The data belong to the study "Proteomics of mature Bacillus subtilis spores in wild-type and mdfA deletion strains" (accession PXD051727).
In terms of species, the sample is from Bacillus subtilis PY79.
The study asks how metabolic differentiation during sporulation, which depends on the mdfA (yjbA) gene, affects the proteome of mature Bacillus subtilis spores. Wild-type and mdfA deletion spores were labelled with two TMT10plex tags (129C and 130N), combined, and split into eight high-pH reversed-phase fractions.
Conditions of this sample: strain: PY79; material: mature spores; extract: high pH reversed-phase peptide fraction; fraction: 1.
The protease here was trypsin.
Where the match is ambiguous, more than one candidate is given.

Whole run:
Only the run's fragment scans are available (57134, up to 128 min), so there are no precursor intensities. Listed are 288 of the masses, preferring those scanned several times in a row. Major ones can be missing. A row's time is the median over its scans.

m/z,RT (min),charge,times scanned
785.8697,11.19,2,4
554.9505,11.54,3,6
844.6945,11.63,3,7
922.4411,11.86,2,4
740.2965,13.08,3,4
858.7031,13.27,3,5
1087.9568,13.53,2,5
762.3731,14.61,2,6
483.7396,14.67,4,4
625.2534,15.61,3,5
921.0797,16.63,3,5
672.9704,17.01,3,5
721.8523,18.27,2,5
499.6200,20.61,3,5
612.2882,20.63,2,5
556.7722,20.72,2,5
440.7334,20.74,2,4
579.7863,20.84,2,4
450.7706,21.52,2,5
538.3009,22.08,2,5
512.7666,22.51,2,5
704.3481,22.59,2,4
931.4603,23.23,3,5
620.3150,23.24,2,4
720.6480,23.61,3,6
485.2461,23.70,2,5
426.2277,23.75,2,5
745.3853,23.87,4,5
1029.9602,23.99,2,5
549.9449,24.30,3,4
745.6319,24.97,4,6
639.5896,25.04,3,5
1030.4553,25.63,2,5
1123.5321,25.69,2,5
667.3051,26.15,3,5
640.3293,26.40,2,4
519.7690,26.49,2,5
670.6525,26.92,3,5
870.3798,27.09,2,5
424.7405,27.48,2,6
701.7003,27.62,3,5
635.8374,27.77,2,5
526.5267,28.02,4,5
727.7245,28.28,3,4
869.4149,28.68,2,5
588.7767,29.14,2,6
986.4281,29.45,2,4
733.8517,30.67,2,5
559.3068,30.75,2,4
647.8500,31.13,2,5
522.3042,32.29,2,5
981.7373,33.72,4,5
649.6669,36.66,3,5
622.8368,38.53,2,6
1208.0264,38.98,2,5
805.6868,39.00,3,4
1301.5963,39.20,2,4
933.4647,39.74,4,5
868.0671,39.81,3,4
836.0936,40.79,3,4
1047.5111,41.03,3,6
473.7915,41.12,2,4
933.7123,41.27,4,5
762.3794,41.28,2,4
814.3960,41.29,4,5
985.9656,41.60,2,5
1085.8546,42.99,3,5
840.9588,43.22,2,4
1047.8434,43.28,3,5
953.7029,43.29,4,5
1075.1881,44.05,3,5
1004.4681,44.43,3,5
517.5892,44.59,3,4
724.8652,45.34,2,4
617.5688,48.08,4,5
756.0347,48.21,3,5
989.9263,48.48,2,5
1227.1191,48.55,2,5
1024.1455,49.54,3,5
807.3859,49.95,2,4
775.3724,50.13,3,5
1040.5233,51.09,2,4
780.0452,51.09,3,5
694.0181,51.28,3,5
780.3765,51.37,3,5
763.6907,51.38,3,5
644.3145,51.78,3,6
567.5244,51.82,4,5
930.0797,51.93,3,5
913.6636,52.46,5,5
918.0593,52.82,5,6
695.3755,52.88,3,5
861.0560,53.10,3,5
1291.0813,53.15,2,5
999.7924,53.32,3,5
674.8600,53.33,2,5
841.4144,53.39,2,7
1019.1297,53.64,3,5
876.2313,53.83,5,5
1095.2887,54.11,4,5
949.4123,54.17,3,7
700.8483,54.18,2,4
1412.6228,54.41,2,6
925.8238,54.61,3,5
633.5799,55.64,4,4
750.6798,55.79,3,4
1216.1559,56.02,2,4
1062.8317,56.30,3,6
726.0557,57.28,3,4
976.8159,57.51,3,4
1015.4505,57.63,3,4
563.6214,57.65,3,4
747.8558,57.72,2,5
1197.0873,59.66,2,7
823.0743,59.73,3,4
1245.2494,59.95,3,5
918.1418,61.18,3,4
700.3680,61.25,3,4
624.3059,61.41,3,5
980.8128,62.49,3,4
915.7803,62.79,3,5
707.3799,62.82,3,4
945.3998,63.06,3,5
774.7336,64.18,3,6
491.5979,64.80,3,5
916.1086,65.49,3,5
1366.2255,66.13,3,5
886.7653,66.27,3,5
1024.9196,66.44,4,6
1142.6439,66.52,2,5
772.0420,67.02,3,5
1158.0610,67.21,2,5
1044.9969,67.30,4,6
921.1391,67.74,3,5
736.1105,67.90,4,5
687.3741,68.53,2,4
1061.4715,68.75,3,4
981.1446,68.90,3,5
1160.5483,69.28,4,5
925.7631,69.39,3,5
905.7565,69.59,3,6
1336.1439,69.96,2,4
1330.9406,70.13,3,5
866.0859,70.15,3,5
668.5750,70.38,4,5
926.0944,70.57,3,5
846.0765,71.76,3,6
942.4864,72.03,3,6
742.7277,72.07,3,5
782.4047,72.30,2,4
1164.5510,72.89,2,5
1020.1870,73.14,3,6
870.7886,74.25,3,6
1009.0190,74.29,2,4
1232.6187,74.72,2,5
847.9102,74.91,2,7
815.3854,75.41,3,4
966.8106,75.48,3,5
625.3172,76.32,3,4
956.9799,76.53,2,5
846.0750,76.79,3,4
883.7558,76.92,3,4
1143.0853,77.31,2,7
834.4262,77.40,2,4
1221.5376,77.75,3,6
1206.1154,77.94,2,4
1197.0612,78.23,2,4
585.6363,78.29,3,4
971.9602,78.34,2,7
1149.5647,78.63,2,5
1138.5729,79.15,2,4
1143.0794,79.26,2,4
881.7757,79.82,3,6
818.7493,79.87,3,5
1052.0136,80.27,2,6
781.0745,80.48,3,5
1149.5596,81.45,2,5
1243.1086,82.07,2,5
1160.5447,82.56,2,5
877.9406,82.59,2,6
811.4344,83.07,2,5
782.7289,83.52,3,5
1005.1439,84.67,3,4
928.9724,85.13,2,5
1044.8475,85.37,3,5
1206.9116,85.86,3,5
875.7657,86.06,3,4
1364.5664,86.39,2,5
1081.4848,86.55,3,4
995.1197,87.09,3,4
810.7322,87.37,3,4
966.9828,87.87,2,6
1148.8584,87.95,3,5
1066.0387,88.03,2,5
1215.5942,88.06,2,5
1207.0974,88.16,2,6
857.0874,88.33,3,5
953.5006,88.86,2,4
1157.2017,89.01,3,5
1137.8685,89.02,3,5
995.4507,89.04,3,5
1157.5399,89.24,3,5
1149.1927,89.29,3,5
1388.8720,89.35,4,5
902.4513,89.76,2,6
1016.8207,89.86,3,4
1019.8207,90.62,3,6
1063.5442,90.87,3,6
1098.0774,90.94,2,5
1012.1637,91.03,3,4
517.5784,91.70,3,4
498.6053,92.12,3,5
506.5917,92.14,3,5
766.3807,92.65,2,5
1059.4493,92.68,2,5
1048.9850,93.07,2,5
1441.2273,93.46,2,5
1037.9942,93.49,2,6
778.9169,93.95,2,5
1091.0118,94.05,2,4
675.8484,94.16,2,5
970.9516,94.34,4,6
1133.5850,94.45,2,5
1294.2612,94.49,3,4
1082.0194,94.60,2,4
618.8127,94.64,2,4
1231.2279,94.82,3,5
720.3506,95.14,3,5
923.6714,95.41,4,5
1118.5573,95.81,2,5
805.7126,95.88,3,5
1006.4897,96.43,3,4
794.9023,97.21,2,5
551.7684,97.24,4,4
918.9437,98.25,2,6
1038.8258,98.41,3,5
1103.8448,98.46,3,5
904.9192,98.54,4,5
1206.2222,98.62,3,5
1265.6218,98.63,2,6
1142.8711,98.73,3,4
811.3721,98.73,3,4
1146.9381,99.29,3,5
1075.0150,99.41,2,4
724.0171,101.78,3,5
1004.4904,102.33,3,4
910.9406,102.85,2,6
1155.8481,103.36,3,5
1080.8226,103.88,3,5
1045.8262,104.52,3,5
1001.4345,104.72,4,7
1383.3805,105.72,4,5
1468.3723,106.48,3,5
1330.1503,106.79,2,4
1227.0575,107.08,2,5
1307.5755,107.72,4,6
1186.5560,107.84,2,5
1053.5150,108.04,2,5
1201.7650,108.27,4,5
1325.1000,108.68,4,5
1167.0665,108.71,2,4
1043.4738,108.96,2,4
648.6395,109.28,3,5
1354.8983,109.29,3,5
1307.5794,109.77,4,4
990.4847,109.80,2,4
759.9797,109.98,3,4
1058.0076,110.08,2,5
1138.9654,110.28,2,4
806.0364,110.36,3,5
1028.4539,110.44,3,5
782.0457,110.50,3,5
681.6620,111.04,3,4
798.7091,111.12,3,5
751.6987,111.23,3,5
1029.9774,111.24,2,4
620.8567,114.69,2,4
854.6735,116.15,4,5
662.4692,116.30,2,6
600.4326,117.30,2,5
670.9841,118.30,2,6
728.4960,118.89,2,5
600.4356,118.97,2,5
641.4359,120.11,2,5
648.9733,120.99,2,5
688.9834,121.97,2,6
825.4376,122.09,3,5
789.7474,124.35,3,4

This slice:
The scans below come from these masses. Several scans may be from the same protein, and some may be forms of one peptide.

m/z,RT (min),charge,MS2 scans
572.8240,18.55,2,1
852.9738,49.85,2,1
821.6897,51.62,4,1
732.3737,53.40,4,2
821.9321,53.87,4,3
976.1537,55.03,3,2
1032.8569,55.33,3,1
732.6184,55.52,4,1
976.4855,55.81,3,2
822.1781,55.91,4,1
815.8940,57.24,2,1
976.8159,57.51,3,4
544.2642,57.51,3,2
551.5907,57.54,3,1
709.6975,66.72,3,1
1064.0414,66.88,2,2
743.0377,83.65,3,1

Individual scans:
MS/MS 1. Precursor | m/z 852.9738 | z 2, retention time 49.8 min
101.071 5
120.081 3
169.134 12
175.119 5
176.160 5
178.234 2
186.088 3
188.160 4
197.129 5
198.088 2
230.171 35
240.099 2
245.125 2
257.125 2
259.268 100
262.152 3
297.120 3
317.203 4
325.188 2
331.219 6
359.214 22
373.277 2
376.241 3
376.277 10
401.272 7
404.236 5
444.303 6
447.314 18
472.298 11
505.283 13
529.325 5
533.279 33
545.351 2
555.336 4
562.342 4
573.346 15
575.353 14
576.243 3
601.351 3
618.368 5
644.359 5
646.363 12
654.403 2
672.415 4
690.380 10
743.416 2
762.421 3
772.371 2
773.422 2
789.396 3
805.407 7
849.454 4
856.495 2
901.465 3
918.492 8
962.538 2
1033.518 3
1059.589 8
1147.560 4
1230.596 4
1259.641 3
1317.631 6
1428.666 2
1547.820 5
Peptide matches:
  [TMT6plex]-SSELPLSAEDAK[TMT6plex] - firm, 99%
Fragment ions: tag ion 230.171, b1 317.203, a2 376.241, y1 376.277, b2 404.236, y2 447.314, a3 505.283, b3 533.279, y3 562.342, a4 618.368, b4 646.363, b5 743.416, y5 762.421, y6 849.454, b6 856.495, y7 962.538, y8 1059.589

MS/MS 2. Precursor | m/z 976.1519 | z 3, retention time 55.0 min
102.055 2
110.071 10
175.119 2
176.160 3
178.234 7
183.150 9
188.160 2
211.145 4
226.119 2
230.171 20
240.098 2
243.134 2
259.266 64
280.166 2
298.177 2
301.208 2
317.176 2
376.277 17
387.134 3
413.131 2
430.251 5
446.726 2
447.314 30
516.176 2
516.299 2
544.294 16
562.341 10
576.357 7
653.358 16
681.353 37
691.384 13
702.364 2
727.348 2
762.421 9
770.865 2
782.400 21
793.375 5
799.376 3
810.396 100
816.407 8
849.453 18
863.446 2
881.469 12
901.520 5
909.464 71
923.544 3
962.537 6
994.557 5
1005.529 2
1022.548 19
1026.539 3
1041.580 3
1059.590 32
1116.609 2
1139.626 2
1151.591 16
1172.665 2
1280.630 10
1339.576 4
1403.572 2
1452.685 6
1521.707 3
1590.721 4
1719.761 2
Compared with scan 1, the neutral mass is about 1221.50 Da heavier. The peaks in common include that scan's y1, y2, y3, y5, y6, y7 and y8.
Peptide matches:
  [TMT6plex]-AENHEVIEEGNSSELPLSAEDAK[TMT6plex] - good, 90%
Fragment ions: E immonium 102.055, H immonium 110.071, internal LP-CO 183.150, internal LP 211.145, tag ion 230.171, internal IE 243.134, internal PLS-H2O 280.166, internal PLS 298.177, b1 301.208, y1 376.277, b2 430.251, b6-NH3 2+ 446.726, y2 447.314, a3 516.299, b3 544.294, y3 562.341, a4 653.358, b4 681.353, y4 691.384, y5 762.421, a5 782.400, b5-NH3 793.375, b5 810.396, y6 849.453, a6 881.469, b6 909.464, y7 962.537, a7 994.557, b7-NH3 1005.529, b7 1022.548, y8-H2O 1041.580, y8 1059.590, b8 1151.591, y9 1172.665, b9 1280.630, b12-NH3 1521.707

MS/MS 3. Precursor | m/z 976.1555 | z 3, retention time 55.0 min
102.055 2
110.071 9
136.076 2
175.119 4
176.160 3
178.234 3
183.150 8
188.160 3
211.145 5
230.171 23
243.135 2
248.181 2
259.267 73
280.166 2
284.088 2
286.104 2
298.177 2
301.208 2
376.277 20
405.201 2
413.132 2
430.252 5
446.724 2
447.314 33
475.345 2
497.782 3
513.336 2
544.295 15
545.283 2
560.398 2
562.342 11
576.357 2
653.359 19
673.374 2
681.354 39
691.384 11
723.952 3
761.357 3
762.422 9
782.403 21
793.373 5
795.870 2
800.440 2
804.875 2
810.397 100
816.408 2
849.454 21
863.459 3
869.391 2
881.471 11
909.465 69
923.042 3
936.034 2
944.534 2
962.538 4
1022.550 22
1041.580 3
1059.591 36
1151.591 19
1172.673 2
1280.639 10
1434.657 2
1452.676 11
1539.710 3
The same precursor as scan 2 and at about the same time. Shared peaks include scan 2's y2, y3, y4, y5, y6, y7, y8 and y9.
Peptide matches:
  [TMT6plex]-AENHEVIEEGNSSELPLSAEDAK[TMT6plex] - firm, 99%
Fragment ions: E immonium 102.055, H immonium 110.071, internal LP-CO 183.150, internal LP 211.145, tag ion 230.171, internal IE 243.135, internal PLS-H2O 280.166, internal PLS 298.177, b1 301.208, y1 376.277, b2 430.252, b6-NH3 2+ 446.724, y2 447.314, b3 544.295, y3 562.342, a4 653.359, y4-H2O 673.374, b4 681.354, y4 691.384, b12-NH3 2+ 761.357, y5 762.422, a5 782.403, b5-NH3 793.373, b13-NH3 2+ 804.875, b5 810.397, y6 849.454, b14-NH3 2+ 869.391, a6 881.471, b6 909.465, y7-H2O 944.534, y7 962.538, b7 1022.550, y8-H2O 1041.580, y8 1059.591, b8 1151.591, y9 1172.673, b9 1280.639

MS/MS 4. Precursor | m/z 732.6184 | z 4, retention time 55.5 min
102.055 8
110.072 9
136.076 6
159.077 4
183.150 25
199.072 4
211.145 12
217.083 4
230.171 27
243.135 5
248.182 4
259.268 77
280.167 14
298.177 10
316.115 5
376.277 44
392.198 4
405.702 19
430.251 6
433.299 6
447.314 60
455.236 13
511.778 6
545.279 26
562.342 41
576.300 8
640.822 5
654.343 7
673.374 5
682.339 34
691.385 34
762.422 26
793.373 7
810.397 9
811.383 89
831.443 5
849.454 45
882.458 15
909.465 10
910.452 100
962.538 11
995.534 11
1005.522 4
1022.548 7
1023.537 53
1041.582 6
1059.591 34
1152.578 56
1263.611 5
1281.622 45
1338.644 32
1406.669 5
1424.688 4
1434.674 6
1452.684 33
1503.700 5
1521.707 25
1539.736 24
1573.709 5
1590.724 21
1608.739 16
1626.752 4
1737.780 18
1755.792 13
Against scan 3, this peptide measures about 1.00 Da heavier. The peaks in common include that scan's y1, y2, y3, y4, y5, y6, y7 and y8. Shifted by that mass: that scan's b4 to 682.339, b5 to 811.383, b6 to 910.452, b7 to 1023.537, b8 to 1152.578.
Peptide matches:
  [TMT6plex]-AEN[Deamidated]HEVIEEGNSSELPLSAEDAK[TMT6plex] - good, 85%
  [TMT6plex]-AENHEVIEEGN[Deamidated]SSELPLSAEDAK[TMT6plex] - speculative, 15%
Fragment ions, assuming the first: E immonium 102.055, H immonium 110.072, internal SA 159.077, internal LP-CO 183.150, internal SE-H2O 199.072, internal LP 211.145, internal SE 217.083, tag ion 230.171, internal IE 243.135, internal PLS-H2O 280.167, internal PLS 298.177, internal EEG 316.115, y1 376.277, b2 430.251, y2 447.314, b3 545.279, y3 562.342, a4 654.343, y4-H2O 673.374, b4 682.339, y4 691.385, y5 762.422, b5-H2O 793.373, b5 811.383, y6-H2O 831.443, y6 849.454, a6 882.458, b6 910.452, y7 962.538, a7 995.534, b7-H2O 1005.522, b7 1023.537, y8-H2O 1041.582, y8 1059.591, b8 1152.578, b9-H2O 1263.611, b9 1281.622, b10 1338.644, a11 1424.688, b11-H2O 1434.674, b11 1452.684, b12-H2O 1521.707, b13-H2O 1608.739, b13 1626.752, b14-H2O 1737.780, b14 1755.792

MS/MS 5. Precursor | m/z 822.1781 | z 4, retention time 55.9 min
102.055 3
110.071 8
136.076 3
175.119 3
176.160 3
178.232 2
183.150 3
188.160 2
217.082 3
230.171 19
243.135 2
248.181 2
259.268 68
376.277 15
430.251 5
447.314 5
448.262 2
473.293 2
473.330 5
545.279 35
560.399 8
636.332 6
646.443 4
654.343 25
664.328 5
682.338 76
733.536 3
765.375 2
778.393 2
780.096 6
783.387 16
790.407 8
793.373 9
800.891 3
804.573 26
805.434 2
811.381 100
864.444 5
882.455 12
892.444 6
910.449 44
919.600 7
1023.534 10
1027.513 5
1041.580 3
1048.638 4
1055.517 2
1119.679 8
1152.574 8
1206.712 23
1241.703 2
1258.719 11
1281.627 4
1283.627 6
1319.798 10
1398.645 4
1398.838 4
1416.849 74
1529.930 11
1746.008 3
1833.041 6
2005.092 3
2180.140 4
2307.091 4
Relative to scan 4, the neutral mass is about 358.24 Da heavier. The peaks in common include scan 4's b3, b4, b5, b6, b7, b8, b9 and y1.
Peptide matches:
  [TMT6plex]-AEN[Deamidated]HEVIEEGN[Deamidated]SSELPLSAEDAK[TMT6plex]K[TMT6plex] - good, 95%
Fragment ions: E immonium 102.055, H immonium 110.071, internal SE 217.082, tag ion 230.171, internal IE 243.135, y1 376.277, b2 430.251, b3 545.279, a4 654.343, b4-H2O 664.328, b4 682.338, y2 733.536, a5 783.387, b5-H2O 793.373, y3 804.573, b5 811.381, a6 882.455, b6-H2O 892.444, b6 910.449, y4 919.600, b7 1023.534, y5 1048.638, y6 1119.679, b8 1152.574, y7 1206.712, b9 1281.627, y8 1319.798, y9-H2O 1398.838, y9 1416.849, y10 1529.930, y12 1746.008, y13 1833.041, y15 2005.092

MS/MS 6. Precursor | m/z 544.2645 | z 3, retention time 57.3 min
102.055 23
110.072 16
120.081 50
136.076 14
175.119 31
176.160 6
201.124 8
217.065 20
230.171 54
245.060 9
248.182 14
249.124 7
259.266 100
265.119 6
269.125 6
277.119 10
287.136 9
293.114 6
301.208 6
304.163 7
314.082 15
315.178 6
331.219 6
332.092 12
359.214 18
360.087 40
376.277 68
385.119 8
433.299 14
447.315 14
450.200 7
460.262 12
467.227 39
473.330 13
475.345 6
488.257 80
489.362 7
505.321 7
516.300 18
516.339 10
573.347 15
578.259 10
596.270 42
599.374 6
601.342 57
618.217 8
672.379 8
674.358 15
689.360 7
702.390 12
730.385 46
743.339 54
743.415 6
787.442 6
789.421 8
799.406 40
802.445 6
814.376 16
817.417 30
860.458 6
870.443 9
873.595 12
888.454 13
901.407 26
Peptide matches:
  [TMT6plex]-EELESAFEYER - firm, 99%
Fragment ions: E immonium 102.055, F immonium 120.081, Y immonium 136.076, y1 175.119, tag ion 230.171, internal FE-CO 249.124, internal EY-CO 265.119, internal FE 277.119, y2-NH3 287.136, internal EY 293.114, y2 304.163, a1 331.219, b1 359.214, y3-NH3 450.200, a2 460.262, y3 467.227, b2 488.257, a3 573.347, y4-H2O 578.259, y4 596.270, b3 601.342, a4 702.390, b4 730.385, y5 743.339, a5 789.421, b5-H2O 799.406, y6 814.376, b5 817.417, a6 860.458, b6-H2O 870.443, b6 888.454, y7 901.407

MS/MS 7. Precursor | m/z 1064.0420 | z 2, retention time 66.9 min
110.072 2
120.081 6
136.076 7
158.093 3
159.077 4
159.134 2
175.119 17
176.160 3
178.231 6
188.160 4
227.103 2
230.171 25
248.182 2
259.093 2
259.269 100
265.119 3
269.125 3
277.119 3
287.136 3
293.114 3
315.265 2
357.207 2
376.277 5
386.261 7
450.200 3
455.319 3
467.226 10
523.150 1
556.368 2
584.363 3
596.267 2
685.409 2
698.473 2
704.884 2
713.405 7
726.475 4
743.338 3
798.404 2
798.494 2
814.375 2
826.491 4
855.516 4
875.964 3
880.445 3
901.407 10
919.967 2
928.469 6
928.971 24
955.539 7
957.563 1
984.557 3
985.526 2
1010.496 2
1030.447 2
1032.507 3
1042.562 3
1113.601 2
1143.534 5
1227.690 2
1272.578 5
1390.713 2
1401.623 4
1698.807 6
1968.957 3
Relative to scan 6, this peptide measures about 496.30 Da heavier. The peaks in common include scan 6's y1, y3, y4, y5, y6 and y7. Shifted by that mass: scan 6's b1 to 855.516 (b6 here), b2 to 984.557 (b7 here).
Peptide matches:
  SALPK[TMT6plex]EELESAFEYER - firm, 99%
Fragment ions: F immonium 120.081, Y immonium 136.076, y1-NH3 158.093, b2 159.077, y1 175.119, tag ion 230.171, y2-NH3 287.136, y3-NH3 450.200, y3 467.226, internal PK[TMT6plex]E 584.363, y4 596.267, a5 698.473, internal PK[TMT6plex]EE 713.405, b5 726.475, y5 743.338, y6 814.375, internal PK[TMT6plex]EEL 826.491, b6 855.516, y7 901.407, y13 2+ 928.469, internal PK[TMT6plex]EELE 955.539, b7 984.557, y8 1030.447, y9 1143.534, y10 1272.578, y11 1401.623

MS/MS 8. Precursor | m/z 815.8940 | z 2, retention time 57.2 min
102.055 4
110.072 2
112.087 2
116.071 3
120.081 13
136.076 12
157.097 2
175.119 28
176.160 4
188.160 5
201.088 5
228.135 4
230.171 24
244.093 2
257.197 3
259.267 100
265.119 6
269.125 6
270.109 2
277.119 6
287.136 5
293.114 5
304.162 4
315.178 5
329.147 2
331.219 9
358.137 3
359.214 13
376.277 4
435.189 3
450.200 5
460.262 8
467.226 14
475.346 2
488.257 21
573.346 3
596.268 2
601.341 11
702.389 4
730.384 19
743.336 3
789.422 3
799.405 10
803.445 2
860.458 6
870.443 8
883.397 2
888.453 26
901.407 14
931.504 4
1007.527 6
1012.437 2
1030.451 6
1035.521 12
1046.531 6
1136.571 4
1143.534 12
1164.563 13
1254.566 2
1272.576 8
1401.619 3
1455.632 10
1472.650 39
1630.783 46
The same neutral mass as scan 6, at another charge and at about the same time. Recurring here: that scan's b4, b6, y1, y2, y3, y4, y5 and y7.
Peptide matches:
  [TMT6plex]-EELESAFEYER - firm, 99%
Fragment ions: E immonium 102.055, R-NH3 immonium 112.087, F immonium 120.081, Y immonium 136.076, y1 175.119, tag ion 230.171, internal EY-CO 265.119, internal FE 277.119, y2-NH3 287.136, internal EY 293.114, y2 304.162, a1 331.219, b1 359.214, internal ESAF 435.189, y3-NH3 450.200, a2 460.262, y3 467.226, b2 488.257, a3 573.346, y4 596.268, b3 601.341, a4 702.389, b4 730.384, y5 743.336, b5-H2O 799.405, a6 860.458, b6-H2O 870.443, y7-H2O 883.397, b6 888.453, y7 901.407, a7 1007.527, y8-H2O 1012.437, y8 1030.451, b7 1035.521, a8 1136.571, y9 1143.534, b8 1164.563, y10-H2O 1254.566, y10 1272.576, prec 1630.783

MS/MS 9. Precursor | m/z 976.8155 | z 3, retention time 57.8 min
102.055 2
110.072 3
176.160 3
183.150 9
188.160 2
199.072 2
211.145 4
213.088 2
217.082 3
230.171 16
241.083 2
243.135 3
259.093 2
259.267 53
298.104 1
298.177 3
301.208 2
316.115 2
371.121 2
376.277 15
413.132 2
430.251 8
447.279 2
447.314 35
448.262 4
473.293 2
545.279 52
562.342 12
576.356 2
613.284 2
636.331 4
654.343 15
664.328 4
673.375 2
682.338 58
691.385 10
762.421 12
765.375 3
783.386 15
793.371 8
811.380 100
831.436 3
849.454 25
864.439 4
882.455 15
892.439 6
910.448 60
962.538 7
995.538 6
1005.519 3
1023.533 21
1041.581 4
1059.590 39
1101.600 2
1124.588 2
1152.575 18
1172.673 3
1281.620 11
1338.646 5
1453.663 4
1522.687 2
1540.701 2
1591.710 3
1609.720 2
Compared with scan 4, the neutral mass is about 0.98 Da heavier. Shared peaks include scan 4's y1, y2, y3, y4, y5, y6, y7 and y8. Shifted by that mass: scan 4's b11 to 1453.663.
Peptide matches:
  [TMT6plex]-AEN[Deamidated]HEVIEEGN[Deamidated]SSELPLSAEDAK[TMT6plex] - firm, 99%
Fragment ions: E immonium 102.055, H immonium 110.072, internal LP-CO 183.150, internal SE-H2O 199.072, internal LP 211.145, internal SE 217.082, tag ion 230.171, internal EE-H2O 241.083, internal IE 243.135, internal EE 259.093, internal EEG-H2O 298.104, internal PLS 298.177, b1 301.208, internal EEG 316.115, y1 376.277, b2 430.251, y2 447.314, b3 545.279, y3 562.342, internal PLSAED 613.284, a4 654.343, b4-H2O 664.328, y4-H2O 673.375, b4 682.338, y4 691.385, y5 762.421, a5 783.386, b5-H2O 793.371, b5 811.380, y6-H2O 831.436, y6 849.454, a6 882.455, b6-H2O 892.439, b6 910.448, y7 962.538, a7 995.538, b7-H2O 1005.519, b7 1023.533, y8-H2O 1041.581, y8 1059.590, a8 1124.588, b8 1152.575, y9 1172.673, b9 1281.620, b10 1338.646, b11 1453.663, b12-H2O 1522.687, b12 1540.701, b13-H2O 1609.720

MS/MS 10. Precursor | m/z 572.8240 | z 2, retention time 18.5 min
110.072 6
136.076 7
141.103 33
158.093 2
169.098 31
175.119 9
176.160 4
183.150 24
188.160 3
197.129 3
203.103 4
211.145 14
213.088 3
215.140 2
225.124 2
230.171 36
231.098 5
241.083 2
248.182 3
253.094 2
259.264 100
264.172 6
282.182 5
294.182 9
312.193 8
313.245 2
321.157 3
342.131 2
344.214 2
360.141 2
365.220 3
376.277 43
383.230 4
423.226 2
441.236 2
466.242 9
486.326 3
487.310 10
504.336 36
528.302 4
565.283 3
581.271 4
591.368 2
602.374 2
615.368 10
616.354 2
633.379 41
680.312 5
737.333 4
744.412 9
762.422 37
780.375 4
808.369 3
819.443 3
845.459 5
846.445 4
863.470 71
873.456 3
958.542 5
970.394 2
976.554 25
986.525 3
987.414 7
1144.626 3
Peptide matches:
  APLTEEQK[TMT6plex] - firm, 99%
Fragment ions: a2 141.103, b2 169.098, internal PL-CO 183.150, internal LT-H2O 197.129, internal TE-CO 203.103, internal PL 211.145, internal TE-H2O 213.088, internal LT 215.140, tag ion 230.171, internal TE 231.098, b3-H2O 264.172, b3 282.182, internal PLT-H2O 294.182, internal PLT 312.193, internal TEE-H2O 342.131, internal TEE 360.141, b4-H2O 365.220, y1 376.277, b4 383.230, internal PLTE 441.236, y2-H2O 486.326, y2-NH3 487.310, y2 504.336, y7-H2O 2+ 528.302, y3-H2O 615.368, y3-NH3 616.354, y3 633.379, y4-H2O 744.412, y4 762.422, y5-H2O 845.459, y5-NH3 846.445, y5 863.470, y6-H2O 958.542, y6 976.554

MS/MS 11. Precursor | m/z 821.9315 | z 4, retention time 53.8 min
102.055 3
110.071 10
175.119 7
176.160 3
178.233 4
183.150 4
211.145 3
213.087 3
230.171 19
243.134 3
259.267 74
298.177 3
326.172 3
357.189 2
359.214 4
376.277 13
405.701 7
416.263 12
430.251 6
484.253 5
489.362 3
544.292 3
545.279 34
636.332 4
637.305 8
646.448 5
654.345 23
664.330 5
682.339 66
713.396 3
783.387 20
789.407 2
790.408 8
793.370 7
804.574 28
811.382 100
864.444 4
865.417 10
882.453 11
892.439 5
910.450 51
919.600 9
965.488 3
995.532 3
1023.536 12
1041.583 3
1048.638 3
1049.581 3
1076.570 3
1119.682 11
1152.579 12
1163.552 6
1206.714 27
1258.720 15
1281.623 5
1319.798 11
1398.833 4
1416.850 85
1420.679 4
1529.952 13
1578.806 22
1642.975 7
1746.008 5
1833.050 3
Relative to scan 5, this peptide measures about 0.99 Da lighter. Recurring here: scan 5's y4, y5, y6, y7, y8, y9, y12 and y13.
Peptide matches:
  [TMT6plex]-AEN[Deamidated]HEVIEEGNSSELPLSAEDAK[TMT6plex]K[TMT6plex] - firm, 98%
Fragment ions: E immonium 102.055, H immonium 110.071, internal LP-CO 183.150, internal LP 211.145, tag ion 230.171, internal IE 243.134, internal PLS 298.177, y1 376.277, b2 430.251, b3 545.279, a4 654.345, b4-H2O 664.330, b4 682.339, a5 783.387, b5-H2O 793.370, y3 804.574, b5 811.382, a6 882.453, b6-H2O 892.439, b6 910.450, y4 919.600, b7 1023.536, y5 1048.638, y6 1119.682, b8 1152.579, y7 1206.714, b9 1281.623, y8 1319.798, y9-H2O 1398.833, y9 1416.850, y12 1746.008, y13 1833.050

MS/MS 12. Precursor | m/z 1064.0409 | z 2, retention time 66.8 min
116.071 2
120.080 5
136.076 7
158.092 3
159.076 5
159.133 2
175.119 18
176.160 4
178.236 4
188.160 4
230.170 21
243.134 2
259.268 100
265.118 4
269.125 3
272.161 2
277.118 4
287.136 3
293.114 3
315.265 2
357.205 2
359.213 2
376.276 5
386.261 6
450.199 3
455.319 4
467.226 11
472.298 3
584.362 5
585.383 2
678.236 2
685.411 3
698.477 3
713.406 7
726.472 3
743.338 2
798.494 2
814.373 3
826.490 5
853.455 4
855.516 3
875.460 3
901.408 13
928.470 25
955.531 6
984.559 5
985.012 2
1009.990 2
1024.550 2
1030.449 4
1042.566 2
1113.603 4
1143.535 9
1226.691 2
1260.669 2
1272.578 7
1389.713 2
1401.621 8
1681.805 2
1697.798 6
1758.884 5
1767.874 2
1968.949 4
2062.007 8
Same precursor as scan 7 and at about the same time. Shared peaks include that scan's y5, y6, y7, y8, y9, y10, y11 and y13 2+.
Peptide matches:
  SALPK[TMT6plex]EELESAFEYER - firm, 99%
Fragment ions: F immonium 120.080, Y immonium 136.076, y1-NH3 158.092, b2 159.076, y1 175.119, tag ion 230.170, b3 272.161, y2-NH3 287.136, y3-NH3 450.199, y3 467.226, internal PK[TMT6plex]E 584.362, a5 698.477, internal PK[TMT6plex]EE 713.406, b5 726.472, y5 743.338, y6 814.373, internal PK[TMT6plex]EEL 826.490, b6 855.516, y7 901.408, y13 2+ 928.470, internal PK[TMT6plex]EELE 955.531, b7 984.559, y14 2+ 985.012, y8 1030.449, y9 1143.535, b9 1226.691, y10 1272.578, y11 1401.621, y12 1758.884

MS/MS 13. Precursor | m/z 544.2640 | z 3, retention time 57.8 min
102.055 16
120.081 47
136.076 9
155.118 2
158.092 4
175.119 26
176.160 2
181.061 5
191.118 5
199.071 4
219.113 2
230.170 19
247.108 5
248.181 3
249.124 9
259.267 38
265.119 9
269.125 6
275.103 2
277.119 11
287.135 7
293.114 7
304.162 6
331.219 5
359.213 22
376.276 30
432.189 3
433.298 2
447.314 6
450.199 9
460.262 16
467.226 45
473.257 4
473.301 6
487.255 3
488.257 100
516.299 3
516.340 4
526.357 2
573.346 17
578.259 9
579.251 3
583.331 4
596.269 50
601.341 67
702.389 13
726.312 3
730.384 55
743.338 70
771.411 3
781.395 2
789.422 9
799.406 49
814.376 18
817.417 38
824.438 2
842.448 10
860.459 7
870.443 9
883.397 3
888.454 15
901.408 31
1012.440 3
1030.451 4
The same precursor as scan 6. The peaks in common include scan 6's b6, y1, y2, y3, y4, y5, y6 and y7.
Peptide matches:
  [TMT6plex]-EELESAFEYER - firm, 99%
Fragment ions: E immonium 102.055, F immonium 120.081, Y immonium 136.076, y1-NH3 158.092, y1 175.119, internal AF-CO 191.118, internal AF 219.113, tag ion 230.170, internal FE-CO 249.124, internal EY-CO 265.119, internal EY-H2O 275.103, internal FE 277.119, y2-NH3 287.135, internal EY 293.114, y2 304.162, a1 331.219, b1 359.213, y3-NH3 450.199, a2 460.262, y3 467.226, b2 488.257, a3 573.346, y4-H2O 578.259, b3-H2O 583.331, y4 596.269, b3 601.341, a4 702.389, y5-NH3 726.312, b4 730.384, y5 743.338, a5 789.422, b5-H2O 799.406, y6 814.376, b5 817.417, a6 860.459, b6-H2O 870.443, y7-H2O 883.397, b6 888.454, y7 901.408, y8-H2O 1012.440, y8 1030.451

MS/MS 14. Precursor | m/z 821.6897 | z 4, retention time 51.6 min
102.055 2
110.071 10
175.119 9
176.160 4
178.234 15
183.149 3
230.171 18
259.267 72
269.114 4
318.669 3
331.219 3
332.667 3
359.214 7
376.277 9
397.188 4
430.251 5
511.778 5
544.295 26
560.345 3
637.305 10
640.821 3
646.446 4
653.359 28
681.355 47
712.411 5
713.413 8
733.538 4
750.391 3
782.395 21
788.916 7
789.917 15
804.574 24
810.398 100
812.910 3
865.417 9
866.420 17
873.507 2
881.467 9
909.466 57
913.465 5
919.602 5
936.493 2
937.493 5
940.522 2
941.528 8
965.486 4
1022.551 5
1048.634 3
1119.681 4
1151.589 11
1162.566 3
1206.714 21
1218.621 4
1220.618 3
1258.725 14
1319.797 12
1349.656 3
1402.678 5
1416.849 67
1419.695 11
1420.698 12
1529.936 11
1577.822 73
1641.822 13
Relative to scan 11, this peptide measures about 0.97 Da lighter. Shared peaks include that scan's y1, y3, y4, y5, y6, y7, y8 and y9. Moved by the same mass: scan 11's b5 to 810.398, b6 to 909.466, b7 to 1022.551, b8 to 1151.589.
Peptide matches:
  [TMT6plex]-AENHEVIEEGNSSELPLSAEDAK[TMT6plex]K[TMT6plex] - firm, 99%
Fragment ions: E immonium 102.055, H immonium 110.071, tag ion 230.171, b4-NH3 2+ 332.667, y1 376.277, b5-NH3 2+ 397.188, b2 430.251, b7 2+ 511.778, b3 544.295, y6 2+ 560.345, b9 2+ 640.821, a4 653.359, b4 681.355, y2 733.538, y3 804.574, b5 810.398, y12 2+ 873.507, a6 881.467, b6 909.466, y4 919.602, b7 1022.551, y5 1048.634, y6 1119.681, b8 1151.589, y7 1206.714, y8 1319.797, y9 1416.849, y10 1529.936

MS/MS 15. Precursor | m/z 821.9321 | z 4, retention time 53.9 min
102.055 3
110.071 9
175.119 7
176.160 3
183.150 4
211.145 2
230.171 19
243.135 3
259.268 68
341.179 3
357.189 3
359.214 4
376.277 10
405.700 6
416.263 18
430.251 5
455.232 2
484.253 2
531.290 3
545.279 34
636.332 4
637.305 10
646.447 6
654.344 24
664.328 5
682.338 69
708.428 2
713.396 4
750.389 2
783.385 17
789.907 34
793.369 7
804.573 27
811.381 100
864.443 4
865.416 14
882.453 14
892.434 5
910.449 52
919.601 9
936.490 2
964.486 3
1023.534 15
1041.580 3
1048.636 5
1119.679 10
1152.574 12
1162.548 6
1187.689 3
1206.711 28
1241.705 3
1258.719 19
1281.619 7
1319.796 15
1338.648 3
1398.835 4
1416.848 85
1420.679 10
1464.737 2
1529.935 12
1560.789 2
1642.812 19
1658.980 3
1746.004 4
The same precursor as scan 11 and at about the same time. Shared peaks include scan 11's y3, y4, y5, y6, y7, y8, y9 and y12.
Peptide matches:
  [TMT6plex]-AEN[Deamidated]HEVIEEGNSSELPLSAEDAK[TMT6plex]K[TMT6plex] - good, 95%
Fragment ions: E immonium 102.055, H immonium 110.071, internal LP-CO 183.150, internal LP 211.145, tag ion 230.171, internal IE 243.135, y1 376.277, b2 430.251, b3 545.279, a4 654.344, b4-H2O 664.328, b4 682.338, a5 783.385, b5-H2O 793.369, y3 804.573, b5 811.381, a6 882.453, b6-H2O 892.434, b6 910.449, y4 919.601, b7 1023.534, y5 1048.636, y6 1119.679, b8 1152.574, y7 1206.711, b9 1281.619, y8 1319.796, b10 1338.648, y9-H2O 1398.835, y9 1416.848, y10 1529.935, y11 1658.980, y12 1746.004

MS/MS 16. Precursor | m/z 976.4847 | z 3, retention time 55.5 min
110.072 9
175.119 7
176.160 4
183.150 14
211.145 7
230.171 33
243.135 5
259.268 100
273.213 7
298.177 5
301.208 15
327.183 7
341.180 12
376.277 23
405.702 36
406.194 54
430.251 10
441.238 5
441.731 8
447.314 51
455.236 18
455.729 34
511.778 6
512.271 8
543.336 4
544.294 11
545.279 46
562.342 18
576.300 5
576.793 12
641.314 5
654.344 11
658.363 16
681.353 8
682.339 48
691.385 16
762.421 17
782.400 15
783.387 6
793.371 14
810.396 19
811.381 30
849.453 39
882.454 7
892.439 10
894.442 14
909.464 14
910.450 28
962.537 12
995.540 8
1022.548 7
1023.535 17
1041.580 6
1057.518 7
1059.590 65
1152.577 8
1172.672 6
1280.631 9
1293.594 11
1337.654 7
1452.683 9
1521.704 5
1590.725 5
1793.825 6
Same neutral mass as scan 4, at another charge and at about the same time. Shared peaks include that scan's y1, y2, y3, y4, y5, y6, y7 and y8.
Peptide matches:
  [TMT6plex]-AEN[Deamidated]HEVIEEGNSSELPLSAEDAK[TMT6plex] - good, 85%
  [TMT6plex]-AENHEVIEEGN[Deamidated]SSELPLSAEDAK[TMT6plex] - speculative, 10%
Fragment ions, assuming the first: H immonium 110.072, internal LP-CO 183.150, internal LP 211.145, tag ion 230.171, internal IE 243.135, a1 273.213, internal PLS 298.177, b1 301.208, y1 376.277, b5 2+ 406.194, b2 430.251, y2 447.314, b6 2+ 455.729, b7 2+ 512.271, b3 545.279, y3 562.342, b8 2+ 576.793, b9 2+ 641.314, a4 654.344, b4 682.339, y4 691.385, y5 762.421, a5 783.387, b5-H2O 793.371, b5 811.381, y6 849.453, a6 882.454, b6-H2O 892.439, b6 910.450, y7 962.537, a7 995.540, b7 1023.535, y8-H2O 1041.580, y8 1059.590, b8 1152.577, y9 1172.672, b11 1452.683, b12-H2O 1521.704

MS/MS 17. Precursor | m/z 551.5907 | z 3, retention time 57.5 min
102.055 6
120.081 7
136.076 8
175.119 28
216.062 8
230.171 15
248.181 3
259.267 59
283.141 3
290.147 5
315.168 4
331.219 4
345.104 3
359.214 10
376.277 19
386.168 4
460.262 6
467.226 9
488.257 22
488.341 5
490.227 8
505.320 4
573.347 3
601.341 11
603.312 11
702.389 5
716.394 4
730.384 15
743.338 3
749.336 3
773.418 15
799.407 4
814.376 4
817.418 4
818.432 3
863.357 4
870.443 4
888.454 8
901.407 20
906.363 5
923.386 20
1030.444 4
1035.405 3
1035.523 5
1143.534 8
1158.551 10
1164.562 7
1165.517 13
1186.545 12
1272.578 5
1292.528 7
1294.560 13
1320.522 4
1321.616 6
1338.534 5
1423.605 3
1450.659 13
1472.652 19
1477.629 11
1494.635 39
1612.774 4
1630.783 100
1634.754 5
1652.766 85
Relative to scan 8, this peptide measures about 21.98 Da heavier. Recurring here: that scan's b1, b2, b3, b4, b6, b7, y1 and y3. Shifted by that mass: scan 8's b8 to 1186.545, y7 to 923.386, y9 to 1165.517, y10 to 1294.560.
Peptide matches:
  [TMT6plex]-EELESAFEYER and a sodium ion in place of a proton (+21.982 Da), position not fixed by the fragments - good, 90%
Fragment ions: E immonium 102.055, F immonium 120.081, Y immonium 136.076, y1 175.119, tag ion 230.171, a1 331.219, b1 359.214, a2 460.262, y3 467.226, b2 488.257, a3 573.347, b3 601.341, a4 702.389, b4 730.384, b5-H2O 799.407, b5 817.418, b6-H2O 870.443, b6 888.454, y7-NH3 906.363, y7 923.386, y8-NH3 1035.405, b7 1035.523, a8 1158.551, y9 1165.517, b8 1186.545, y10 1294.560, prec 1652.766

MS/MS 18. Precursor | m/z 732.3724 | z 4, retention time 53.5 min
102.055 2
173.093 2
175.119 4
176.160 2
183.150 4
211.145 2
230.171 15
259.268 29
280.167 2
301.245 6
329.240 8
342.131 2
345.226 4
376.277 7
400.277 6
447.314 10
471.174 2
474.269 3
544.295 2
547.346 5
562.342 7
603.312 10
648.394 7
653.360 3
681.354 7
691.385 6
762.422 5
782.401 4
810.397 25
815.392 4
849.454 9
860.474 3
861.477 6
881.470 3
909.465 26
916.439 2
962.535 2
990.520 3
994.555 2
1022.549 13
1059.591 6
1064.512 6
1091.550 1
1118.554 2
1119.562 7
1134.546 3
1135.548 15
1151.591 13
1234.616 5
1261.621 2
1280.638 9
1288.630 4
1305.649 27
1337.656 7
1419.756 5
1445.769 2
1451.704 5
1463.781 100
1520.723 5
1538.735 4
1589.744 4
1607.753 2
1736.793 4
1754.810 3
Same neutral mass as scan 3, at another charge, but 2 min earlier. Recurring here: that scan's y1, y2, y3, y4, y5, y6, y7 and y8.
Peptide matches:
  [TMT6plex]-AENHEVIEEGNSSELPLSAEDAK[TMT6plex] - firm, 99%
Fragment ions: E immonium 102.055, tag ion 230.171, y1 376.277, y2 447.314, b3 544.295, y3 562.342, a4 653.360, b4 681.354, y4 691.385, y5 762.422, a5 782.401, b5 810.397, y6 849.454, a6 881.470, b6 909.465, y7 962.535, a7 994.555, b7 1022.549, y8 1059.591, b19 2+ 1118.554, b8 1151.591, b9 1280.638, b10 1337.656, b11 1451.704, b12-H2O 1520.723, b12 1538.735, b13-H2O 1607.753, b14-H2O 1736.793, b14 1754.810
Apparently also in the isolation window: [TMT6plex]-VAFTPDEEIGR (2+, m/z 731.89): y1 175.119, y3 345.226, b2 400.277, y4 474.269, b3 547.346, y5 603.312, b4 648.394, y7 815.392, b6 860.474, y8 916.439, y10 1134.546

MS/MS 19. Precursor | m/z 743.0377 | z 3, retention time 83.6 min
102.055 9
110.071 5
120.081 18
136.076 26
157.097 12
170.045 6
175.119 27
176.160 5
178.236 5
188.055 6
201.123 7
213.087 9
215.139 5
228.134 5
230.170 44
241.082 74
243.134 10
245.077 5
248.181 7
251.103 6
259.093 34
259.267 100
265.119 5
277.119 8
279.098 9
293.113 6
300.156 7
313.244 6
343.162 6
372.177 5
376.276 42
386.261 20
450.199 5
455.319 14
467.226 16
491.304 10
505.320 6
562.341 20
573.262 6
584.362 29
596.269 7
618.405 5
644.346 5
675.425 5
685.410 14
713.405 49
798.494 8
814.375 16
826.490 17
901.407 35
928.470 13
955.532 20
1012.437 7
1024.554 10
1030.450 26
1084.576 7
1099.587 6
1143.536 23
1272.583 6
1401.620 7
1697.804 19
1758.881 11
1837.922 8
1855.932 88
Relative to scan 7, this peptide measures about 100.02 Da heavier. Recurring here: that scan's y3, y4, y6, y7, y8, y9, y10 and y11. Shifted by that mass: scan 7's b5 to 826.490, b6 to 955.532, b7 to 1084.576.
Peptide matches:
  [TMT6plex]-SALPK[Succinyl]EELESAFEYER - good, 90%
Fragment ions: E immonium 102.055, F immonium 120.081, Y immonium 136.076, y1 175.119, tag ion 230.170, y5 2+ 372.177, y3-NH3 450.199, y3 467.226, y4 596.269, a5 798.494, y6 814.375, b5 826.490, y7 901.407, b6 955.532, y8-H2O 1012.437, y8 1030.450, b7 1084.576, y9 1143.536, y10 1272.583, y11 1401.620

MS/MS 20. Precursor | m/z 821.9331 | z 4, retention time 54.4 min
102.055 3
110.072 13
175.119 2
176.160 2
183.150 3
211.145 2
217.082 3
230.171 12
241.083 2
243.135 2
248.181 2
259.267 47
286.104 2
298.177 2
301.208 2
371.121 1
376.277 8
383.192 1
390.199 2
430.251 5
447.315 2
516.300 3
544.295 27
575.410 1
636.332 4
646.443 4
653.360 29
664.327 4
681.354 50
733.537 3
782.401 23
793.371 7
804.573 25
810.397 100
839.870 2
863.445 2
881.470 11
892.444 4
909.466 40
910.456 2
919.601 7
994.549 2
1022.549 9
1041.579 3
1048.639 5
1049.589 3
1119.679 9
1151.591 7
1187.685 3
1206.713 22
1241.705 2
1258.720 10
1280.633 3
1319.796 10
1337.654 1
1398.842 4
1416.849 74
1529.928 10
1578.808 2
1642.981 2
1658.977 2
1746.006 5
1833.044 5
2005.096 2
The same precursor as scan 15. A modification may sit on another residue here, which would move the fragments between the two sites. The peaks in common include that scan's y5, y6, y7, y8, y9, y10, y11 and y12.
Peptide matches:
  [TMT6plex]-AENHEVIEEGN[Deamidated]SSELPLSAEDAK[TMT6plex]K[TMT6plex] - fair, 80%
  [TMT6plex]-AENHEVIEEGNSSELPLSAEDAK[TMT6plex]K[TMT6plex] at M+1 - speculative, 10%
Fragment ions, assuming the first: E immonium 102.055, H immonium 110.072, internal LP-CO 183.150, internal LP 211.145, internal SE 217.082, tag ion 230.171, internal IE 243.135, internal PLS 298.177, b1 301.208, y1 376.277, b2 430.251, a3 516.300, b3 544.295, a4 653.360, b4-NH3 664.327, b4 681.354, y2 733.537, a5 782.401, b5-NH3 793.371, y3 804.573, b5 810.397, a6 881.470, b6-NH3 892.444, b6 909.466, y4 919.601, a7 994.549, b7 1022.549, y5 1048.639, y6 1119.679, b8 1151.591, y7 1206.713, b9 1280.633, y8 1319.796, b10 1337.654, y9-H2O 1398.842, y9 1416.849, y10 1529.928, y11 1658.977, y12 1746.006, y13 1833.044, y15 2005.096

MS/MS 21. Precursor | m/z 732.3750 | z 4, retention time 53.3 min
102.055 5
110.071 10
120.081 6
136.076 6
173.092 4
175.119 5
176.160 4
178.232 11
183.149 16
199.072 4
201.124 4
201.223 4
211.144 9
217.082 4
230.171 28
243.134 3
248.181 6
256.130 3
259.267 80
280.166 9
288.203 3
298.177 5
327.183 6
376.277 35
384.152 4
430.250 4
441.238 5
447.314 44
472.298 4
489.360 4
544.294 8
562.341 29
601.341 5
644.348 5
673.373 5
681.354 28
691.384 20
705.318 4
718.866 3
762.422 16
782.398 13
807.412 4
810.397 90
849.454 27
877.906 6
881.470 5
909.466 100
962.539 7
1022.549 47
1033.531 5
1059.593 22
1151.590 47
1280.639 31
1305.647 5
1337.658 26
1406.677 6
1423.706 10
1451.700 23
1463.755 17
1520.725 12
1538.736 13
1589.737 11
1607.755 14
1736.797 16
The same precursor as scan 18 and at about the same time. Recurring here: scan 18's y1, y2, y3, y4, y5, y6, y7 and y8.
Peptide matches:
  [TMT6plex]-AENHEVIEEGNSSELPLSAEDAK[TMT6plex] - firm, 99%
Fragment ions: E immonium 102.055, H immonium 110.071, internal LP-CO 183.149, internal SE-H2O 199.072, internal LS 201.124, internal LP 211.144, internal SE 217.082, tag ion 230.171, internal IE 243.134, internal PLS-H2O 280.166, internal PLS 298.177, y1 376.277, b2 430.250, y2 447.314, b3 544.294, y3 562.341, y4-H2O 673.373, b4 681.354, y4 691.384, y5 762.422, a5 782.398, b5 810.397, y6 849.454, b14 2+ 877.906, a6 881.470, b6 909.466, y7 962.539, b7 1022.549, y8 1059.593, b8 1151.590, b9 1280.639, b10 1337.658, a11 1423.706, b11 1451.700, b12-H2O 1520.725, b12 1538.736, b13-H2O 1607.755, b14-H2O 1736.797

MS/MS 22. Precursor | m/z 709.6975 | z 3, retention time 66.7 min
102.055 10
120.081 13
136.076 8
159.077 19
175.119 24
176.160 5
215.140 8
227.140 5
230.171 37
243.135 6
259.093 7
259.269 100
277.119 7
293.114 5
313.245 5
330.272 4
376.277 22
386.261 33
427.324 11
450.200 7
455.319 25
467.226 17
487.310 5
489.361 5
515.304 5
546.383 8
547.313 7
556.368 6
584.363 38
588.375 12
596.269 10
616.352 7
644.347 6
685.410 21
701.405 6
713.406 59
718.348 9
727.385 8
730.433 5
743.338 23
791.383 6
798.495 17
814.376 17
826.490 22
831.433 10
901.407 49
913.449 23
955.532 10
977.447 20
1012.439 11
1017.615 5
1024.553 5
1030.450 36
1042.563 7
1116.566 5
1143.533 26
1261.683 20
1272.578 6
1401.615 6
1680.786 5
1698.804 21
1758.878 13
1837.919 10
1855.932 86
Same neutral mass as scan 7, in a different charge state and at about the same time. Shared peaks include scan 7's y4, y5, y6, y7, y8, y9, y10 and y11.
Peptide matches:
  SALPK[TMT6plex]EELESAFEYER - firm, 99%
Fragment ions: E immonium 102.055, F immonium 120.081, Y immonium 136.076, b2 159.077, y1 175.119, tag ion 230.171, y3-NH3 450.200, y3 467.226, internal PK[TMT6plex]E 584.363, y4 596.269, internal K[TMT6plex]EE 616.352, internal PK[TMT6plex]EE 713.406, y5 743.338, y6 814.376, internal PK[TMT6plex]EEL 826.490, y7 901.407, internal PK[TMT6plex]EELE 955.532, y8-H2O 1012.439, y8 1030.450, y9 1143.533, y10 1272.578, y11 1401.615, y12 1758.878, y13-H2O 1837.919, y13 1855.932

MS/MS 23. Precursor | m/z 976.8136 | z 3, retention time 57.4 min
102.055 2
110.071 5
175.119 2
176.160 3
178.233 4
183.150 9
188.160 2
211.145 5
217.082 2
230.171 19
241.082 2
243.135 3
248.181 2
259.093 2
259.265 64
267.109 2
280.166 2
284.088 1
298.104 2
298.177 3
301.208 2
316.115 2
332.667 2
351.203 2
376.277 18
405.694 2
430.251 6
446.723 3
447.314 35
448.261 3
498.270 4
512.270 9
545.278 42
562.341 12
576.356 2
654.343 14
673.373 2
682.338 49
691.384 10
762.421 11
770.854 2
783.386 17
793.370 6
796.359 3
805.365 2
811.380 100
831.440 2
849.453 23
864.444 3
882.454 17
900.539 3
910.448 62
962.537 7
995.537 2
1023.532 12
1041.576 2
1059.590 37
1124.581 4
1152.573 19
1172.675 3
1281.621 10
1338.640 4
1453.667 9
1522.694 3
Same precursor as scan 9 and at about the same time. Shared peaks include that scan's y2, y3, y4, y5, y6, y7, y8 and y9.
Peptide matches:
  [TMT6plex]-AEN[Deamidated]HEVIEEGN[Deamidated]SSELPLSAEDAK[TMT6plex] - firm, 99%
Fragment ions: E immonium 102.055, H immonium 110.071, internal LP-CO 183.150, internal LP 211.145, internal SE 217.082, tag ion 230.171, internal EE-H2O 241.082, internal IE 243.135, internal EE 259.093, internal HE 267.109, internal PLS-H2O 280.166, internal EEG-H2O 298.104, internal PLS 298.177, b1 301.208, internal EEG 316.115, b4-H2O 2+ 332.667, y1 376.277, b2 430.251, b6-H2O 2+ 446.723, y2 447.314, b7 2+ 512.270, b3 545.278, y3 562.341, a4 654.343, y4-H2O 673.373, b4 682.338, y4 691.384, y5 762.421, b12 2+ 770.854, a5 783.386, b5-H2O 793.370, b13-H2O 2+ 805.365, b5 811.380, y6-H2O 831.440, y6 849.453, a6 882.454, b6 910.448, y7 962.537, a7 995.537, b7 1023.532, y8-H2O 1041.576, y8 1059.590, a8 1124.581, b8 1152.573, y9 1172.675, b9 1281.621, b10 1338.640, b11 1453.667, b12-H2O 1522.694

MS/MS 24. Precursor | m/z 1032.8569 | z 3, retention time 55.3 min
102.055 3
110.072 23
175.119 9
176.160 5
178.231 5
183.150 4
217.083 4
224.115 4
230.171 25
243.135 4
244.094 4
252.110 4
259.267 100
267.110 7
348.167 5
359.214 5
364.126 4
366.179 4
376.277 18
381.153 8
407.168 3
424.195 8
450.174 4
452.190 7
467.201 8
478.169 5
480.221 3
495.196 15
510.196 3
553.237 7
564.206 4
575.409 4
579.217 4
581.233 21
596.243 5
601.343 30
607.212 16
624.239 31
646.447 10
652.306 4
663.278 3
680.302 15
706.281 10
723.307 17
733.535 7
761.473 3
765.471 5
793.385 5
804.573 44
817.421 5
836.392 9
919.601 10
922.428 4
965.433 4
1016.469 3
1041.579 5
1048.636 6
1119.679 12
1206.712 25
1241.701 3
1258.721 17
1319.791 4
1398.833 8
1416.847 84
Against scan 14, the neutral mass is about 187.18 Da lighter. Recurring here: that scan's y2, y3, y4, y5, y6, y7, y8 and y9.
Peptide matches:
  [Acetyl]-AENHEVIEEGNSSELPLSAEDAK[TMT6plex]K[TMT6plex] - good, 90%
Fragment ions: E immonium 102.055, H immonium 110.072, tag ion 230.171, internal HEV-H2O 348.167, internal HEV 366.179, y1 376.277, internal ENH 381.153, internal NHEV 480.221, internal ENHE 510.196, y2 733.535, y10 2+ 765.471, y3 804.573, y4 919.601, b19-NH3 2+ 1016.469, y5 1048.636, y6 1119.679, y7 1206.712, y8 1319.791, y9-H2O 1398.833, y9 1416.847

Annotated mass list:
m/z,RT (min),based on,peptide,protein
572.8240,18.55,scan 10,APLTEEQK[TMT6plex],cotI
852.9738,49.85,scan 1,[TMT6plex]-SSELPLSAEDAK[TMT6plex],cotI
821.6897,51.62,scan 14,[TMT6plex]-AENHEVIEEGNSSELPLSAEDAK[TMT6plex]K[TMT6plex],cotI
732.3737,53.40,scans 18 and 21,[TMT6plex]-AENHEVIEEGNSSELPLSAEDAK[TMT6plex],cotI
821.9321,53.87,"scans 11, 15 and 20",[TMT6plex]-AEN[Deamidated]HEVIEEGNSSELPLSAEDAK[TMT6plex]K[TMT6plex],cotI
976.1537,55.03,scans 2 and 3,[TMT6plex]-AENHEVIEEGNSSELPLSAEDAK[TMT6plex],cotI
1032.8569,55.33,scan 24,[Acetyl]-AENHEVIEEGNSSELPLSAEDAK[TMT6plex]K[TMT6plex],cotI
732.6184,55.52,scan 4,[TMT6plex]-AEN[Deamidated]HEVIEEGNSSELPLSAEDAK[TMT6plex] (site uncertain),cotI
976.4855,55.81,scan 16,[TMT6plex]-AEN[Deamidated]HEVIEEGNSSELPLSAEDAK[TMT6plex] (site uncertain),cotI
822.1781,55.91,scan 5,[TMT6plex]-AEN[Deamidated]HEVIEEGN[Deamidated]SSELPLSAEDAK[TMT6plex]K[TMT6plex],cotI
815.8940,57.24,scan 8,[TMT6plex]-EELESAFEYER,cotI
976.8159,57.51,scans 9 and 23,[TMT6plex]-AEN[Deamidated]HEVIEEGN[Deamidated]SSELPLSAEDAK[TMT6plex],cotI
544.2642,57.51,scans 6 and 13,[TMT6plex]-EELESAFEYER,cotI
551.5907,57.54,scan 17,"[TMT6plex]-EELESAFEYER, carrying a sodium ion in place of a proton (+21.982 Da) at an undetermined site",cotI
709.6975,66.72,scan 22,SALPK[TMT6plex]EELESAFEYER,cotI
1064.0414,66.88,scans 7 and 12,SALPK[TMT6plex]EELESAFEYER,cotI
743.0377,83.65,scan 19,[TMT6plex]-SALPK[Succinyl]EELESAFEYER,cotI

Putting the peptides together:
- Scans 1, 2, 3, 4, 5, 6, 7, 8, 9, 10, 11, 12, 13, 14, 15, 16, 17, 18, 19, 20, 21, 22, 23 and 24: 6 peptides of Spore coat protein I (cotI, O34656). These scans cover residues 6-29, 300-307 and 332-347 of its 357 residues.